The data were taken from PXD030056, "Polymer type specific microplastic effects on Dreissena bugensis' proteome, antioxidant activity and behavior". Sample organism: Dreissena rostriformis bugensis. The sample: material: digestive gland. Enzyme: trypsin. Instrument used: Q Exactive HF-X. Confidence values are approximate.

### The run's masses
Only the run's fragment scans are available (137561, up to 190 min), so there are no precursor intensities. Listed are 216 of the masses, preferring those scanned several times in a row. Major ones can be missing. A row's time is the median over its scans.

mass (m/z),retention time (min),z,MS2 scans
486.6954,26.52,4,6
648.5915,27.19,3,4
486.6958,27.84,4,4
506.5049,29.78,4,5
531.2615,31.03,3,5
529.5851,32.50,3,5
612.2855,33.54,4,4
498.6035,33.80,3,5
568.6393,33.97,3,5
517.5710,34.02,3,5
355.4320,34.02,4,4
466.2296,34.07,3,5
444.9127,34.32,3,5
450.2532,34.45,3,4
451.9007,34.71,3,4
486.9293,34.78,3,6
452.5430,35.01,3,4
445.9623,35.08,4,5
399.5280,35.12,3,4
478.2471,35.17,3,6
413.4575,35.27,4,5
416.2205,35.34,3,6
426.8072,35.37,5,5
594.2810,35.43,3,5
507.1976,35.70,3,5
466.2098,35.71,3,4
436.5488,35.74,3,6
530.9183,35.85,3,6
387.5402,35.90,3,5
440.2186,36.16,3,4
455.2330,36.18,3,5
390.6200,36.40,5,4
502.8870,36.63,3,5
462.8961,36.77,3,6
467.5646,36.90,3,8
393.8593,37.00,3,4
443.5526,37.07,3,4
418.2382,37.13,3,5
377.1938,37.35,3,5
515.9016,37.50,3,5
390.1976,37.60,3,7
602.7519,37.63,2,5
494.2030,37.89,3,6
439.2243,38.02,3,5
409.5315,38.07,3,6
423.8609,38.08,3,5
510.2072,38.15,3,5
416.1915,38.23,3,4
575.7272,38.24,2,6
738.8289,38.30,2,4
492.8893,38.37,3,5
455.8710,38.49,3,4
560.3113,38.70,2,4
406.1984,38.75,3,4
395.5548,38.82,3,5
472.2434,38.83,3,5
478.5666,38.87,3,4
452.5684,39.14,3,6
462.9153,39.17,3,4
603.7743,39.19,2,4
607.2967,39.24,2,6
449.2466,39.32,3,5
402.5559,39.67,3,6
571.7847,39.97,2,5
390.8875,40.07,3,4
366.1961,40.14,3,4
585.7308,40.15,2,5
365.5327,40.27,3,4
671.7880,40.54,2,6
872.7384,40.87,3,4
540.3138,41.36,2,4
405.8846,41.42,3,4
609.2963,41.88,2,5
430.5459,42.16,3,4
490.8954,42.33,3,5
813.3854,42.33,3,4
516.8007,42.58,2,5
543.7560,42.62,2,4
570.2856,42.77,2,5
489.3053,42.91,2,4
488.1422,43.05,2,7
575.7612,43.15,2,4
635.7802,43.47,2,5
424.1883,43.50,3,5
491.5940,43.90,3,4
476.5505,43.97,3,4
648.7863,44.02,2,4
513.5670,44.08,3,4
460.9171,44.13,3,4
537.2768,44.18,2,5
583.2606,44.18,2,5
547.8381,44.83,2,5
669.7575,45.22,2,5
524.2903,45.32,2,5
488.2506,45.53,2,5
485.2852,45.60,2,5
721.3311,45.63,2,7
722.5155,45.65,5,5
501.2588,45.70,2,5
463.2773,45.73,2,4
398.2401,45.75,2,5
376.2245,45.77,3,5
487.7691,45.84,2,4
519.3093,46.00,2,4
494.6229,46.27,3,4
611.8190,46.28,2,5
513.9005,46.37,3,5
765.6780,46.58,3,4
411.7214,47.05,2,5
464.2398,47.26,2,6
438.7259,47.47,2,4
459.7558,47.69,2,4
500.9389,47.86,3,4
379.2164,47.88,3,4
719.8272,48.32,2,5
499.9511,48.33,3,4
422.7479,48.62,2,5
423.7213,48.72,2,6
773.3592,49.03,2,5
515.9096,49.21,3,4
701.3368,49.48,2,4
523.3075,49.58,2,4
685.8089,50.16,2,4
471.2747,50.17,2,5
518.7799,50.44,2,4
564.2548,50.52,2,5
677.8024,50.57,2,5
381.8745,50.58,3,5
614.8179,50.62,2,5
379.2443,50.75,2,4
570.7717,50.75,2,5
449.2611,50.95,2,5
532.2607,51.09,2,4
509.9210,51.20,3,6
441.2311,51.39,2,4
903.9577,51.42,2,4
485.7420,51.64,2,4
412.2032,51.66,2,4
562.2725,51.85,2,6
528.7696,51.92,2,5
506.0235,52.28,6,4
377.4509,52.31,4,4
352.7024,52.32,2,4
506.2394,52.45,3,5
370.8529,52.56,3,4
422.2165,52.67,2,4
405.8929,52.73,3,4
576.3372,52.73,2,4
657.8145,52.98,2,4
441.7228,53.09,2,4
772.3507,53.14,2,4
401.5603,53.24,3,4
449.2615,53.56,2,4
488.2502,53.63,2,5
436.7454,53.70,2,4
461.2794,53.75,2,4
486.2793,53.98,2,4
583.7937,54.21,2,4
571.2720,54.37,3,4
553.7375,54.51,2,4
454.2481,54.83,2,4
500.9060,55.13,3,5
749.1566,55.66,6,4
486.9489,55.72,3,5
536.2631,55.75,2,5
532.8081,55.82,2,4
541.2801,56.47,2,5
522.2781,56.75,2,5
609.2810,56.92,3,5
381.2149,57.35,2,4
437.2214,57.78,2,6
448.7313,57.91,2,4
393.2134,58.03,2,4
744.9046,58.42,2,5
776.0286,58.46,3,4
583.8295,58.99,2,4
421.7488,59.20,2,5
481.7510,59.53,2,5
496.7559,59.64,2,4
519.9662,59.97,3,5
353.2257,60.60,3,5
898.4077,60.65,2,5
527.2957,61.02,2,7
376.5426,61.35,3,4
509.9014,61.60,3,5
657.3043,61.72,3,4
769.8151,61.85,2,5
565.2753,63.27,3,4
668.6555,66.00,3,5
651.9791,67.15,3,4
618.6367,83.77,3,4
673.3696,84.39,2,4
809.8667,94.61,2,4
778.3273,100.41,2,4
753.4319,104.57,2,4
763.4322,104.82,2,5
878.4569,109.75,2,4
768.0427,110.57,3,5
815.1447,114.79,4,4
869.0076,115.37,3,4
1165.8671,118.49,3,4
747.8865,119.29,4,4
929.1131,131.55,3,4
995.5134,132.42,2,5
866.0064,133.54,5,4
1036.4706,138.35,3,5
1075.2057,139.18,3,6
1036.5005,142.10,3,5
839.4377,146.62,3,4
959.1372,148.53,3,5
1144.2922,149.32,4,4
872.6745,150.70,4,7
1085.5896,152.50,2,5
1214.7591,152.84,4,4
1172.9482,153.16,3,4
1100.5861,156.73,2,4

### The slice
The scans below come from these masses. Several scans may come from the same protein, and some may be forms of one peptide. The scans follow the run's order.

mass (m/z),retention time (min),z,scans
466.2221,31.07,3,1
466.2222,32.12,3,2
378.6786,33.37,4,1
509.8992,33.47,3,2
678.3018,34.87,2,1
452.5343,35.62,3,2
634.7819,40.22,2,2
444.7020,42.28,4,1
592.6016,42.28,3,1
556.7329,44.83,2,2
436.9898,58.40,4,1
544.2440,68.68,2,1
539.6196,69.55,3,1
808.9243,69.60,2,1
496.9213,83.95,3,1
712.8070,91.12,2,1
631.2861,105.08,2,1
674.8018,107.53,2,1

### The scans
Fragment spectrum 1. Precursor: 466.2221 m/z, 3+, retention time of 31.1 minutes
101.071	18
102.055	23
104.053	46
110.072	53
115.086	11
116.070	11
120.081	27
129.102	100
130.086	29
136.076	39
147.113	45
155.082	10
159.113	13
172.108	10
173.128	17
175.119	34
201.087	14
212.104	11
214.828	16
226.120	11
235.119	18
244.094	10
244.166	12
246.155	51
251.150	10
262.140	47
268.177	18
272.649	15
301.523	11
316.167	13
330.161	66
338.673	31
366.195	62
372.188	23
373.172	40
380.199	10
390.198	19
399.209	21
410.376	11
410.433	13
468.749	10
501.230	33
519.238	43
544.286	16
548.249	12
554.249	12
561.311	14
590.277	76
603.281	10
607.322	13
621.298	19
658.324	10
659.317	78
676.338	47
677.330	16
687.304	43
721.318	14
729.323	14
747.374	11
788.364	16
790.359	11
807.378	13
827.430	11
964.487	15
Rank 1: KRFEDMAEQDK
Assignment confidence: 0.99
Identified fragments: imm Q at 101.071 | imm E at 102.055 | imm M at 104.053 | imm F at 120.081 | y1-H2O at 129.102 | y1-NH3 at 130.086 | y1 at 147.113 | int(AE) at 201.087 | int(QD) at 244.094 | y2 at 262.140 | b2-NH3 at 268.177 | b4-NH3++ at 272.649 | b5-NH3++ at 330.161 | b5++ at 338.673 | y3-H2O at 372.188 | y3-NH3 at 373.172 | y3 at 390.198 | y4-H2O at 501.230 | y4 at 519.238 | b4-NH3 at 544.286 | int(RFED) at 548.249 | b4 at 561.311 | y5 at 590.277 | b5-H2O at 658.324 | b5-NH3 at 659.317 | b5 at 676.338 | y6 at 721.318 | b6-NH3 at 790.359 | b6 at 807.378

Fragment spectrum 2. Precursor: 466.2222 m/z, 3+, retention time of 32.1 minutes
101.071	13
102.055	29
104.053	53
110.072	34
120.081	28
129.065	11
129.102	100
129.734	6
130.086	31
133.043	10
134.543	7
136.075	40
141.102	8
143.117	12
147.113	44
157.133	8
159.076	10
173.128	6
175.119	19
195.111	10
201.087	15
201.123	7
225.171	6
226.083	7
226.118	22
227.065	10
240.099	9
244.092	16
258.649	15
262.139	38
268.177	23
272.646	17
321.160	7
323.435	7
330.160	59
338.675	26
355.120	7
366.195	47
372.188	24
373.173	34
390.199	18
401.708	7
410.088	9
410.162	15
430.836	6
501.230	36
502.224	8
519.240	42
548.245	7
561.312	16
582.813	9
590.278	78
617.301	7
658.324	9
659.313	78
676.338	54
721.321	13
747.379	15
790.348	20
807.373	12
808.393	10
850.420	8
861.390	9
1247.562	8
Same precursor as scan 1. The peaks in common include that scan's b5++, b6, y1, y2, y3, y4, y5 and y6.
Rank 1: KRFEDMAEQDK
Assignment confidence: 0.99
Identified fragments: imm Q at 101.071 | imm E at 102.055 | imm M at 104.053 | imm F at 120.081 | y1-H2O at 129.102 | y1-NH3 at 130.086 | y1 at 147.113 | int(AE) at 201.087 | int(QD) at 244.092 | y2 at 262.139 | b2-NH3 at 268.177 | b4-NH3++ at 272.646 | b5-NH3++ at 330.160 | b5++ at 338.675 | y3-H2O at 372.188 | y3-NH3 at 373.173 | y3 at 390.199 | y7-NH3++ at 410.162 | y4-H2O at 501.230 | y4 at 519.240 | int(RFED) at 548.245 | b4 at 561.312 | y5 at 590.278 | b5-H2O at 658.324 | b5-NH3 at 659.313 | b5 at 676.338 | y6 at 721.321 | b6-NH3 at 790.348 | b6 at 807.373 | b7-NH3 at 861.390

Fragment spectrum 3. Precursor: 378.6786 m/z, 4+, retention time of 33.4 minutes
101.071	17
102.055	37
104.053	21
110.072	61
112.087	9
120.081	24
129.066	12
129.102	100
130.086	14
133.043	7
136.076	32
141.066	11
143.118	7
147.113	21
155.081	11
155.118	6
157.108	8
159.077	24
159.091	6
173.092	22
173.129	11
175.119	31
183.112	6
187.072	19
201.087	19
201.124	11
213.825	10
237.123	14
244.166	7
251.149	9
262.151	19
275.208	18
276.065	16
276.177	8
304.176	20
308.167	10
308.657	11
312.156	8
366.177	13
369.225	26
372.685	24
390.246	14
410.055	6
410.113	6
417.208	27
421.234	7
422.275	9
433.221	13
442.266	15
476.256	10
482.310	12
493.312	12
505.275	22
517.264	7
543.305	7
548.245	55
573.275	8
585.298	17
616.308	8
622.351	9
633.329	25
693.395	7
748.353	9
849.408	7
Rank 1: RFEDMAEQDKSR
Assignment confidence: 0.99
Identified fragments: imm Q at 101.071 | imm E at 102.055 | imm M at 104.053 | imm R-NH3 at 112.087 | imm F at 120.081 | y1-H2O at 157.108 | y1 at 175.119 | y2 at 262.151 | b2 at 304.176 | y5-H2O++ at 308.167 | y5-NH3++ at 308.657 | y6-H2O++ at 372.685 | y3 at 390.246 | y7++ at 417.208 | b3 at 433.221 | y4 at 505.275 | b4 at 548.245 | y5-NH3 at 616.308 | y5 at 633.329

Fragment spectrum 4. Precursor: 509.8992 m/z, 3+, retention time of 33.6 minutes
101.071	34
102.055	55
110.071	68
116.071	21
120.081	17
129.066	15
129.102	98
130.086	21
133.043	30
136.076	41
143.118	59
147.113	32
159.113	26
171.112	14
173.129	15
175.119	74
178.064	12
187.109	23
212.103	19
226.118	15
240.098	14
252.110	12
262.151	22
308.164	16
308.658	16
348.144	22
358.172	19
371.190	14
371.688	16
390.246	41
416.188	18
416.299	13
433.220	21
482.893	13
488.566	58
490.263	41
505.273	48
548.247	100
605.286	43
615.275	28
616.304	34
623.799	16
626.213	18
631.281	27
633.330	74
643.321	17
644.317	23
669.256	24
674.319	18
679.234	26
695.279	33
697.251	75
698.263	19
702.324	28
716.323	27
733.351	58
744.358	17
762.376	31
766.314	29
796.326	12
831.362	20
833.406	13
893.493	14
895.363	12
Relative to scan 3, the neutral mass is about 15.99 Da heavier. The peaks in common include scan 3's b3, b4, y1, y2, y3, y4 and y5.
Rank 1: RFEDM(+15.99)AEQDKSR
Assignment confidence: 0.99
Identified fragments: imm Q at 101.071 | imm E at 102.055 | imm F at 120.081 | y1 at 175.119 | y2 at 262.151 | y5-H2O++ at 308.164 | y5-NH3++ at 308.658 | b5++ at 348.144 | y3 at 390.246 | b3-NH3 at 416.188 | b3 at 433.220 | precursor-CH4SO+++ at 488.566 | y4 at 505.273 | b4 at 548.247 | y5-NH3 at 616.304 | b5-CH4SO at 631.281 | y5 at 633.330 | b5 at 695.279 | b6-CH4SO at 702.324 | y6-H2O at 744.358 | y6 at 762.376 | b6 at 766.314 | b7-CH4SO at 831.362 | y7 at 833.406 | b7 at 895.363

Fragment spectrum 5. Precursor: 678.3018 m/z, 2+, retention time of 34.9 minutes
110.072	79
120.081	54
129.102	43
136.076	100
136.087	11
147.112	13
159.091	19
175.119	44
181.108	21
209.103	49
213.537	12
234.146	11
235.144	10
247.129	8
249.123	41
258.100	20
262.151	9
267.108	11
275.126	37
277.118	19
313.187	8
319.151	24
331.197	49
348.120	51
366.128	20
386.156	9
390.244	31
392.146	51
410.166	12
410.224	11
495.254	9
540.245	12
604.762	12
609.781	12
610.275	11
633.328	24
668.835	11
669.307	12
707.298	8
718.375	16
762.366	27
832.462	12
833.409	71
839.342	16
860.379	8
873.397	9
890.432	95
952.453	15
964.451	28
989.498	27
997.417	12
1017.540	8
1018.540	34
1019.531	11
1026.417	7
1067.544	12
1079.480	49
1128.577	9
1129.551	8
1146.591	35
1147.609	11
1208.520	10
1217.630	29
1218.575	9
Relative to scan 3, the neutral mass is about 156.10 Da lighter. Recurring here: that scan's y1, y2, y3 and y5. Moved by the same mass: that scan's b3 to 277.118 (b2 here), b4 to 392.146 (b3 here).
Rank 1: FEDMAEQDKSR
Assignment confidence: 0.99
Identified fragments: imm F at 120.081 | y1 at 175.119 | a2 at 249.123 | y2 at 262.151 | b2 at 277.118 | y3 at 390.244 | b3 at 392.146 | y9++ at 540.245 | y10++ at 604.762 | y5 at 633.328 | y6 at 762.366 | y7 at 833.409 | y8 at 964.451 | y9 at 1079.480 | y10 at 1208.520

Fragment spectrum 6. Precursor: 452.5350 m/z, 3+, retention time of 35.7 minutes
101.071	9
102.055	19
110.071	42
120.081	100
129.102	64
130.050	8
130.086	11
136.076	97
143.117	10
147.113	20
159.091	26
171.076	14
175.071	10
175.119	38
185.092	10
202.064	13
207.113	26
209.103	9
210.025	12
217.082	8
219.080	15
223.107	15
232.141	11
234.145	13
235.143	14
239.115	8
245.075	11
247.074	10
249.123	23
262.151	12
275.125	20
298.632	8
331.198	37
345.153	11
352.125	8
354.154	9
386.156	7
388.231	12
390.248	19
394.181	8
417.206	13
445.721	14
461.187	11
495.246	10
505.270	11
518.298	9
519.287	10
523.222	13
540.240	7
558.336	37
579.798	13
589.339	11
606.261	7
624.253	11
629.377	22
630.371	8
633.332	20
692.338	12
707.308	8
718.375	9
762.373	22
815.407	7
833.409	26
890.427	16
The same neutral mass as scan 5, at another charge. Recurring here: that scan's y1, y2, y3, y5, y6, y7 and y9++.
Rank 1: FEDMAEQDKSR
Assignment confidence: 0.99
Identified fragments: imm Q at 101.071 | imm E at 102.055 | imm F at 120.081 | y1 at 175.119 | a2 at 249.123 | y2 at 262.151 | y3 at 390.248 | y7++ at 417.206 | y4 at 505.270 | y9++ at 540.240 | y5 at 633.332 | y6 at 762.373 | y7-H2O at 815.407 | y7 at 833.409
Looks chimeric with: HAQGETTAGINVR/3 at m/z 451.90, with b2 at 209.103 | y3 at 388.231 | b4 at 394.181 | b5 at 523.222 | y5 at 558.336 | y6 at 629.377

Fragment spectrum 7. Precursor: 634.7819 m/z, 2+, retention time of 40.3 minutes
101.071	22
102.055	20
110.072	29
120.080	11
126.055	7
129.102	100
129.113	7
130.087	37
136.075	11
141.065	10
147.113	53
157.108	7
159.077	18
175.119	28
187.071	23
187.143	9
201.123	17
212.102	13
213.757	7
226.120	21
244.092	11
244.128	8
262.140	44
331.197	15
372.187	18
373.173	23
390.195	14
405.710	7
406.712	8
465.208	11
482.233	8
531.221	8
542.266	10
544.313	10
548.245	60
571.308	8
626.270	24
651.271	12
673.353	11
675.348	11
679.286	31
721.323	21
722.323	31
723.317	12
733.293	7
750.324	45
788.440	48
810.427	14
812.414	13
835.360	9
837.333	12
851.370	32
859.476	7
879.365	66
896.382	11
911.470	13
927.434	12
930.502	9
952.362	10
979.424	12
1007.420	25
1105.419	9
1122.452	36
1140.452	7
Relative to scan 1, the neutral mass is about 128.10 Da lighter. Recurring here: that scan's y1, y2, y3 and y6. Shifted by that mass: scan 1's b5 to 548.245 (b4 here), b6 to 679.286 (b5 here).
Rank 1: RFEDMAEQDK
Assignment confidence: 0.99
Identified fragments: imm Q at 101.071 | imm E at 102.055 | imm F at 120.080 | y1-H2O at 129.102 | a1 at 129.113 | y1-NH3 at 130.087 | y1 at 147.113 | int(QD) at 244.092 | y2-H2O at 244.128 | y2 at 262.140 | y3-H2O at 372.187 | y3-NH3 at 373.173 | y3 at 390.195 | b4-NH3 at 531.221 | b4 at 548.245 | precursor-NH3++ at 626.270 | b5 at 679.286 | y6 at 721.323 | a6 at 722.323 | b6-NH3 at 733.293 | b6 at 750.324 | a7 at 851.370 | b7 at 879.365 | a8 at 979.424 | b8 at 1007.420 | b9-NH3 at 1105.419 | b9 at 1122.452

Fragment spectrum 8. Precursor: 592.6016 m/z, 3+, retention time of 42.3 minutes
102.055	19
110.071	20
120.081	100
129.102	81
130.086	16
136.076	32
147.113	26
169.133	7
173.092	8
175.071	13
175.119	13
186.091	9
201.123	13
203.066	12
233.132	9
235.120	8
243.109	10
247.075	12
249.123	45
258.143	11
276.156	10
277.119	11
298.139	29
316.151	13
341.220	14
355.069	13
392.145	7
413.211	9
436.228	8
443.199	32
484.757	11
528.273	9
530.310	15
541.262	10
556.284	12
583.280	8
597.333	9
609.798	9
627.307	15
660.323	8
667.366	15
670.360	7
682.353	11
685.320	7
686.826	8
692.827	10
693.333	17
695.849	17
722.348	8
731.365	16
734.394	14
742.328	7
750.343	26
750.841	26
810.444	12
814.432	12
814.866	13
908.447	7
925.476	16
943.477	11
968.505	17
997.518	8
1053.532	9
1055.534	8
Against scan 5, the neutral mass is about 420.19 Da heavier. The peaks in common include scan 5's b2 and b3. Moved by the same mass, divided by the ion's charge: scan 5's y2 to 682.353 (y5 here), y3 to 810.444 (y6 here), y5 to 1053.532 (y8 here), y9++ to 750.343 (y12++ here), y10++ to 814.866 (y13++ here).
Rank 1: FEDMAEQDKSRYEK
Assignment confidence: 0.99
Identified fragments: imm E at 102.055 | imm F at 120.081 | y1-H2O at 129.102 | y1-NH3 at 130.086 | imm Y at 136.076 | y1 at 147.113 | a2 at 249.123 | y2-H2O at 258.143 | y2 at 276.156 | b2 at 277.119 | b3 at 392.145 | y9-NH3++ at 583.280 | y10++ at 627.307 | y5 at 682.353 | y11++ at 692.827 | y11++ 13C at 693.333 | y12++ at 750.343 | y12++ 13C at 750.841 | y6 at 810.444 | y13++ at 814.866 | y7-NH3 at 908.447 | y7 at 925.476 | y8 at 1053.532

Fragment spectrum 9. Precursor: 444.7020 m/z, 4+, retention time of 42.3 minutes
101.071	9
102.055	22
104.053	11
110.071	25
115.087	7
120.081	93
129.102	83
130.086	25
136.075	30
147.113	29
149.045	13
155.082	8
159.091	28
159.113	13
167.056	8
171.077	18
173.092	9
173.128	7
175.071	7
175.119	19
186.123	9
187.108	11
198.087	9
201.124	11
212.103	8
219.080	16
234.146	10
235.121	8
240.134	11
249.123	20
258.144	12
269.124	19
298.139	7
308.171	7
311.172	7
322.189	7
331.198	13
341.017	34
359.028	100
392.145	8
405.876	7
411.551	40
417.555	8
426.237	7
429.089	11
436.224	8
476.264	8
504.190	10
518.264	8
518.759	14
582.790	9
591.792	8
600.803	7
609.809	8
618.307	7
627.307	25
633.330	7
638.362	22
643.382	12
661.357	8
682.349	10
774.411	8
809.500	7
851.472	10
The same neutral mass as scan 8, in a different charge state and at about the same time. Recurring here: that scan's b3, y1, y5 and y10++.
Rank 1: FEDMAEQDKSRYEK
Assignment confidence: 0.90
Identified fragments: imm Q at 101.071 | imm E at 102.055 | imm M at 104.053 | imm F at 120.081 | y1-H2O at 129.102 | y1-NH3 at 130.086 | imm Y at 136.075 | y1 at 147.113 | a2 at 249.123 | y2-H2O at 258.144 | b3 at 392.145 | y8-H2O++ at 518.264 | y8-NH3++ at 518.759 | y9-H2O++ at 582.790 | y9++ at 591.792 | y10-H2O++ at 618.307 | y10++ at 627.307 | y5 at 682.349

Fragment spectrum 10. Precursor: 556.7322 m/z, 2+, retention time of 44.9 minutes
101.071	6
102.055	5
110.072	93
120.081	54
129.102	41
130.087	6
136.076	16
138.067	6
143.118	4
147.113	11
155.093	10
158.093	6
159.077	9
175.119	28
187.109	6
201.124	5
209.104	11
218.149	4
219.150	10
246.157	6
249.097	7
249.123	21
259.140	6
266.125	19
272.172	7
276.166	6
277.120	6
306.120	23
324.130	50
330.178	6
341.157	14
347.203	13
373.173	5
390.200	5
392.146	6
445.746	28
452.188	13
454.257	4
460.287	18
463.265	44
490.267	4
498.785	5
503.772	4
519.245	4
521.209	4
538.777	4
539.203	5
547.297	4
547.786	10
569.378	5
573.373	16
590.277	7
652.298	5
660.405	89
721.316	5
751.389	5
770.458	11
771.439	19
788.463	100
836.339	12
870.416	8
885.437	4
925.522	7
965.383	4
Against scan 7, the neutral mass is about 156.10 Da lighter. Recurring here: that scan's y1, y3 and y6. Shifted by that mass: that scan's b4 to 392.146 (b3 here).
Rank 1: FEDMAEQDK
Assignment confidence: 0.90
Identified fragments: imm Q at 101.071 | imm E at 102.055 | imm F at 120.081 | y1-H2O at 129.102 | y1-NH3 at 130.087 | y1 at 147.113 | a2 at 249.123 | b2 at 277.120 | y3-NH3 at 373.173 | y3 at 390.200 | b3 at 392.146 | y4 at 519.245 | y5 at 590.277 | y6 at 721.316 | y7 at 836.339 | y8 at 965.383
Looks chimeric with: DAHQSLLATR/2 at m/z 556.30, with y1 at 175.119 | y2 at 276.166 | b3 at 324.130 | y3 at 347.203 | b4 at 452.188 | y4 at 460.287 | y5 at 573.373 | y6 at 660.405 | y7 at 788.463 | y8 at 925.522

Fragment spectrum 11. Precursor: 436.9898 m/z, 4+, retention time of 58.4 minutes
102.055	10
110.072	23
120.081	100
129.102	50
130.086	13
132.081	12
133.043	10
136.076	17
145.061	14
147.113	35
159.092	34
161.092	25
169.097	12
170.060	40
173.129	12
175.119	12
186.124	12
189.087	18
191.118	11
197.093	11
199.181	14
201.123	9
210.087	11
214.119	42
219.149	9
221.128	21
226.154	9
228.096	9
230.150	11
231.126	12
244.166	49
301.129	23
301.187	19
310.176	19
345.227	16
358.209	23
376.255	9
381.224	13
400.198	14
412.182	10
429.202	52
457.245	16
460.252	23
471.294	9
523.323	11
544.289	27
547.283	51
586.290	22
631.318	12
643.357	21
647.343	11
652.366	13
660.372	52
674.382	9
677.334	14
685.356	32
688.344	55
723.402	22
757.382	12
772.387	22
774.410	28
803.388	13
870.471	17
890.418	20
Rank 1: KHPAENVVFAEFTKK
Assignment confidence: 0.99
Identified fragments: imm E at 102.055 | imm H at 110.072 | imm F at 120.081 | y1-H2O at 129.102 | y1-NH3 at 130.086 | y1 at 147.113 | y3 at 376.255 | int(PAEN) at 412.182 | int(NVVF) at 460.252 | y4 at 523.323 | y11-H2O++ at 647.343 | y5 at 652.366 | b6 at 677.334 | y6 at 723.402 | y7 at 870.471

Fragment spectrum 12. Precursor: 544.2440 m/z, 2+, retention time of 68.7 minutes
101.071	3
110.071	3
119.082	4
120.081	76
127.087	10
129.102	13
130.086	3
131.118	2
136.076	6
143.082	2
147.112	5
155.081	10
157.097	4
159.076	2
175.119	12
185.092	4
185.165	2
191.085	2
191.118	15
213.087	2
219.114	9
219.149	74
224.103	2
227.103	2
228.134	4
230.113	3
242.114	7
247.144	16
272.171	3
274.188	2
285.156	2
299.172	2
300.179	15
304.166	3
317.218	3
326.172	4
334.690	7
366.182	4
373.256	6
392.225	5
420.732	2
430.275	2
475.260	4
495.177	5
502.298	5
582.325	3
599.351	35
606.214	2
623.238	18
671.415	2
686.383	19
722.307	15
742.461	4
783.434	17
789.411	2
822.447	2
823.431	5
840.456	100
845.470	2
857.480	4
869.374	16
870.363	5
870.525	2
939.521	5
Rank 1: AFFVQC(+57.02)C(+57.02)R
Assignment confidence: 0.98
Identified fragments: imm Q at 101.071 | imm F at 120.081 | y1 at 175.119 | a2 at 191.118 | b2 at 219.114 | b3 at 366.182 | y3 at 495.177 | y4-NH3 at 606.214 | y4 at 623.238 | y5 at 722.307 | y6 at 869.374

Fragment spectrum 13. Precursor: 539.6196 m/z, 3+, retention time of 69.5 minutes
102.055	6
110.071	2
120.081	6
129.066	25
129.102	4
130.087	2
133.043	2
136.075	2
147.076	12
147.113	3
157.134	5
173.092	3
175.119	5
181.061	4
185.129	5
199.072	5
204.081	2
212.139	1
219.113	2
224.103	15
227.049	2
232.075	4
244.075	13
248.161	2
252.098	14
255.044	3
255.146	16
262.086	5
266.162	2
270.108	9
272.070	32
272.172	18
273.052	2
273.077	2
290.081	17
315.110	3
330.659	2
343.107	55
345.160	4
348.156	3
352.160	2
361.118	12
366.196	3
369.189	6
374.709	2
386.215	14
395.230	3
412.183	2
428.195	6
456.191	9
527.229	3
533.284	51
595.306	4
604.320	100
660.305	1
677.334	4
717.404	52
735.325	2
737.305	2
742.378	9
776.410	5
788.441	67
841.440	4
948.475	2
Against scan 11, the neutral mass is about 128.09 Da lighter. Recurring here: that scan's b6 and y1. Moved by the same mass: scan 11's y3 to 248.161 (y2 here), y4 to 395.230 (y3 here), y6 to 595.306 (y5 here), y7 to 742.378 (y6 here).
Rank 1: KHPAENVVFAEFTK
Assignment confidence: 0.90
Identified fragments: imm E at 102.055 | imm H at 110.071 | imm F at 120.081 | y1-H2O at 129.102 | y1-NH3 at 130.087 | y1 at 147.113 | y2 at 248.161 | b2 at 266.162 | b6-NH3++ at 330.659 | y3 at 395.230 | y5 at 595.306 | b6-NH3 at 660.305 | b6 at 677.334 | y6 at 742.378 | b7 at 776.410 | y7 at 841.440

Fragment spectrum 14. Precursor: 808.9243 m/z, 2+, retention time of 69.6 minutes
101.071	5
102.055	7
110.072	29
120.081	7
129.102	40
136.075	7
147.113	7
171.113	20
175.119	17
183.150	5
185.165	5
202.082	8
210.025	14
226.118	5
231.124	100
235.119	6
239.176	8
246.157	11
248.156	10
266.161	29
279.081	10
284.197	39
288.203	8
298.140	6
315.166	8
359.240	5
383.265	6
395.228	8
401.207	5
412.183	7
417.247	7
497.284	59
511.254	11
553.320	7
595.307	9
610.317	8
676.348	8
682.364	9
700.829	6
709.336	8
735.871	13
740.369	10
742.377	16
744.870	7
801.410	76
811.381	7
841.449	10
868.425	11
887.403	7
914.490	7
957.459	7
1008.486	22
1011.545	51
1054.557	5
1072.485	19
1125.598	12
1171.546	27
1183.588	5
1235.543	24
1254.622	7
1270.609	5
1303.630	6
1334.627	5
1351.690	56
Same neutral mass as scan 13, at another charge and at about the same time. The peaks in common include scan 13's b2, y1, y2, y3, y5, y6 and y7.
Rank 1: KHPAENVVFAEFTK
Assignment confidence: 0.99
Identified fragments: imm E at 102.055 | imm H at 110.072 | imm F at 120.081 | y1-H2O at 129.102 | y1 at 147.113 | y2 at 248.156 | b2 at 266.161 | int(PAE) at 298.140 | y3 at 395.228 | int(PAEN) at 412.183 | int(VVFA) at 417.247 | int(PAENV) at 511.254 | y5 at 595.307 | int(PAENVV) at 610.317 | y12++ at 676.348 | b13++ at 735.871 | y6 at 742.377 | y13++ at 744.870 | y7 at 841.449 | y9 at 1054.557 | y10 at 1183.588 | y11 at 1254.622 | y12 at 1351.690
Looks chimeric with: VALVYGQM(+15.99)NEPPGAR/2 at m/z 809.41, with b2 at 171.113 | y1 at 175.119 | y2 at 246.157 | b3 at 284.197 | b4 at 383.265 | y5 at 497.284 | y7 at 740.369 | y8 at 887.403 | y10 at 1072.485 | y11 at 1235.543

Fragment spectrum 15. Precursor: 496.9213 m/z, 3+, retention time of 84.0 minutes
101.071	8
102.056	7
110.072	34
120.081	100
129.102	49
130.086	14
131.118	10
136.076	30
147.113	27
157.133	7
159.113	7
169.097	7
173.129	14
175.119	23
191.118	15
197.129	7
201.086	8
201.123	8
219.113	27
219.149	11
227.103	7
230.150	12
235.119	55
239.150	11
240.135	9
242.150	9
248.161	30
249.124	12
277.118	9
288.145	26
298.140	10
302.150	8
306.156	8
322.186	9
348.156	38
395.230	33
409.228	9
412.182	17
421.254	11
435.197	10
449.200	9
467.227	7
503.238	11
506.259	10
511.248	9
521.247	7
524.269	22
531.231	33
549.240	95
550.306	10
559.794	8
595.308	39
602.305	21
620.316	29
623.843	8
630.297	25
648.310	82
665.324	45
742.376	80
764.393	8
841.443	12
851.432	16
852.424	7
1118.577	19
Compared with scan 14, the neutral mass is about 128.09 Da lighter. The peaks in common include scan 14's y1, y2, y3, y5, y6 and y7.
Rank 1: HPAENVVFAEFTK
Assignment confidence: 0.99
Identified fragments: imm E at 102.056 | imm H at 110.072 | imm F at 120.081 | y1-H2O at 129.102 | y1-NH3 at 130.086 | y1 at 147.113 | int(PA) at 169.097 | int(FA-CO) at 191.118 | int(AE) at 201.086 | int(FA) at 219.113 | y2-H2O at 230.150 | b2 at 235.119 | y2 at 248.161 | int(FT) at 249.124 | int(EF) at 277.118 | b3-H2O at 288.145 | int(PAE) at 298.140 | b3 at 306.156 | int(FAE) at 348.156 | y3 at 395.230 | int(PAEN) at 412.182 | b4 at 435.197 | int(AEFT) at 449.200 | y4-H2O at 506.259 | int(PAENV) at 511.248 | a5 at 521.247 | y4 at 524.269 | b5-H2O at 531.231 | b5 at 549.240 | y5 at 595.308 | a6 at 620.316 | b6-H2O at 630.297 | b6 at 648.310 | y6 at 742.376 | y7 at 841.443

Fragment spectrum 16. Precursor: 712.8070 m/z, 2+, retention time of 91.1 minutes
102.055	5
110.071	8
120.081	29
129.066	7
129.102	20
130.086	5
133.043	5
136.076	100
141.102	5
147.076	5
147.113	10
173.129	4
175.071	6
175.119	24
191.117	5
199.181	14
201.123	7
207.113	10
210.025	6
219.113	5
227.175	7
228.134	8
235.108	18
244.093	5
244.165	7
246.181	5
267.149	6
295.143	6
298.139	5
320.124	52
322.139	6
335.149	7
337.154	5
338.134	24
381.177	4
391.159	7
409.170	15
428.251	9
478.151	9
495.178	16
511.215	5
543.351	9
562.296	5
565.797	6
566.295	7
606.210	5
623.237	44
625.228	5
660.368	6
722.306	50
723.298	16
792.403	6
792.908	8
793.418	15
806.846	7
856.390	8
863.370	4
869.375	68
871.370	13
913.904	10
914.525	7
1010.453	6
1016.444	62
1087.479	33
Compared with scan 12, this peptide measures about 337.13 Da heavier. The peaks in common include that scan's y1, y3, y4, y5 and y6.
Rank 1: SSYAFFVQC(+57.02)C(+57.02)R
Assignment confidence: 0.99
Identified fragments: imm F at 120.081 | imm C(cam) at 133.043 | imm Y at 136.076 | a2 at 147.076 | b2 at 175.071 | y1 at 175.119 | int(AF-CO) at 191.117 | int(YA-CO) at 207.113 | int(AF) at 219.113 | int(VQ) at 228.134 | int(YA) at 235.108 | int(FF-CO) at 267.149 | int(FF) at 295.143 | b3-H2O at 320.124 | int(SYA) at 322.139 | y2 at 335.149 | b3 at 338.134 | a4 at 381.177 | b4-H2O at 391.159 | b4 at 409.170 | y3-NH3 at 478.151 | y3 at 495.178 | y4-NH3 at 606.210 | y4 at 623.237 | y5 at 722.306 | y6 at 869.375 | y7 at 1016.444 | y8 at 1087.479

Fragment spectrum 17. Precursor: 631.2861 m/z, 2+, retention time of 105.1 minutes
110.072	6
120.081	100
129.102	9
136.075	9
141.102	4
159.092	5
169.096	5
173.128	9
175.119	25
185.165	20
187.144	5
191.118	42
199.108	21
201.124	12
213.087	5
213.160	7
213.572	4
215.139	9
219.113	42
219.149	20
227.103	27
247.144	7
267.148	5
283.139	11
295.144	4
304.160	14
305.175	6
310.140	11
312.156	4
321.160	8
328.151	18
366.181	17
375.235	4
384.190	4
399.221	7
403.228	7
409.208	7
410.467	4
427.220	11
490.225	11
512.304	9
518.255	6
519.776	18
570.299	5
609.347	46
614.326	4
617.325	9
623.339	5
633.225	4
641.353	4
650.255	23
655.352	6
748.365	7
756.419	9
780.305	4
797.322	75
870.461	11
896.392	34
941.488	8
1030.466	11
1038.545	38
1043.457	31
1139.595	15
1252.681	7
Rank 1: AFFVFC(+57.02)GEER
Assignment confidence: 0.99
Identified fragments: imm F at 120.081 | y1 at 175.119 | a2 at 191.118 | b2 at 219.113 | int(FV-CO) at 219.149 | int(FV) at 247.144 | int(FF-CO) at 267.148 | int(FF) at 295.144 | y2 at 304.160 | b3 at 366.181 | y4 at 490.225 | y5-NH3 at 633.225 | y5 at 650.255 | y6-NH3 at 780.305 | y6 at 797.322 | y7 at 896.392 | y8 at 1043.457

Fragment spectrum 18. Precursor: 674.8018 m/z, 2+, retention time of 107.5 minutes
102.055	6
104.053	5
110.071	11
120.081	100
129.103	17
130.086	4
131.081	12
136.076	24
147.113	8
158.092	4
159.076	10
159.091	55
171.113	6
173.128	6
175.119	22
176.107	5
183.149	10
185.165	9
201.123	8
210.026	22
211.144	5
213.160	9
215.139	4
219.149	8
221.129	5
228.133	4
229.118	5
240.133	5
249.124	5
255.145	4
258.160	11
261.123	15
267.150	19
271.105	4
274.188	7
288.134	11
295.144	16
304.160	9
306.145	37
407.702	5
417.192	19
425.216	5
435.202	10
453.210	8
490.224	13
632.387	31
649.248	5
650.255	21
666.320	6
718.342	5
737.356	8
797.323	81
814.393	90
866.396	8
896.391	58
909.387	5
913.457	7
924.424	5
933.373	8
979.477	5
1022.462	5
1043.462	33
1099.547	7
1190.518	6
Compared with scan 17, the neutral mass is about 87.03 Da heavier. Recurring here: scan 17's y1, y2, y4, y5, y6, y7 and y8. Shifted by that mass: that scan's b2 to 306.145 (b3 here), b3 to 453.210 (b4 here).
Rank 1: SAFFVFC(+57.02)GEER
Assignment confidence: 0.99
Identified fragments: imm E at 102.055 | imm F at 120.081 | a2 at 131.081 | y1-NH3 at 158.092 | b2 at 159.076 | y1 at 175.119 | int(FF-CO) at 267.150 | b3-H2O at 288.134 | int(FF) at 295.144 | y2 at 304.160 | b3 at 306.145 | a4 at 425.216 | b4-H2O at 435.202 | b4 at 453.210 | y4 at 490.224 | y5 at 650.255 | y6 at 797.323 | y7 at 896.391 | y8 at 1043.462 | y9 at 1190.518

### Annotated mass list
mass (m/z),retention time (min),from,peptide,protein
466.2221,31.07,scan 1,KRFEDMAEQDK,HMG box domain-containing protein (A0A9D4QPJ6)
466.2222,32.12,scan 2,KRFEDMAEQDK,HMG box domain-containing protein (A0A9D4QPJ6)
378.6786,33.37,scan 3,RFEDMAEQDKSR,HMG box domain-containing protein (A0A9D4QPJ6)
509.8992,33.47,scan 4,RFEDM(+15.99)AEQDKSR,HMG box domain-containing protein (A0A9D4QPJ6)
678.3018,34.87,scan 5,FEDMAEQDKSR,HMG box domain-containing protein (A0A9D4QPJ6)
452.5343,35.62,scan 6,FEDMAEQDKSR,HMG box domain-containing protein (A0A9D4QPJ6)
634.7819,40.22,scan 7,RFEDMAEQDK,HMG box domain-containing protein (A0A9D4QPJ6)
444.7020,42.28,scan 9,FEDMAEQDKSRYEK,HMG box domain-containing protein (A0A9D4QPJ6)
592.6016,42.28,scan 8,FEDMAEQDKSRYEK,HMG box domain-containing protein (A0A9D4QPJ6)
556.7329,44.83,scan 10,FEDMAEQDK,HMG box domain-containing protein (A0A9D4QPJ6)
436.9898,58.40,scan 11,KHPAENVVFAEFTKK,HMG box domain-containing protein (A0A9D4QPJ6)
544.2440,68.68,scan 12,AFFVQC(+57.02)C(+57.02)R,HMG box domain-containing protein (A0A9D4QPJ6)
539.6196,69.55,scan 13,KHPAENVVFAEFTK,HMG box domain-containing protein (A0A9D4QPJ6)
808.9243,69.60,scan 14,KHPAENVVFAEFTK,HMG box domain-containing protein (A0A9D4QPJ6)
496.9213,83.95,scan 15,HPAENVVFAEFTK,HMG box domain-containing protein (A0A9D4QPJ6)
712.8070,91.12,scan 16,SSYAFFVQC(+57.02)C(+57.02)R,HMG box domain-containing protein (A0A9D4QPJ6)
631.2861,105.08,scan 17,AFFVFC(+57.02)GEER,HMG box domain-containing protein (A0A9D4QPJ6)
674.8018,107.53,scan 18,SAFFVFC(+57.02)GEER,HMG box domain-containing protein (A0A9D4QPJ6)

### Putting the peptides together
- Scans 1, 2, 3, 4, 5, 6, 7, 8, 9, 10, 11, 12, 13, 14, 15, 16, 17 and 18: 13 peptides of HMG box domain-containing protein (DPMN_112028, A0A9D4QPJ6, Dreissena polymorpha). These scans cover residues 13-23, 29-43, 57-72 and 102-112 of its 205 residues.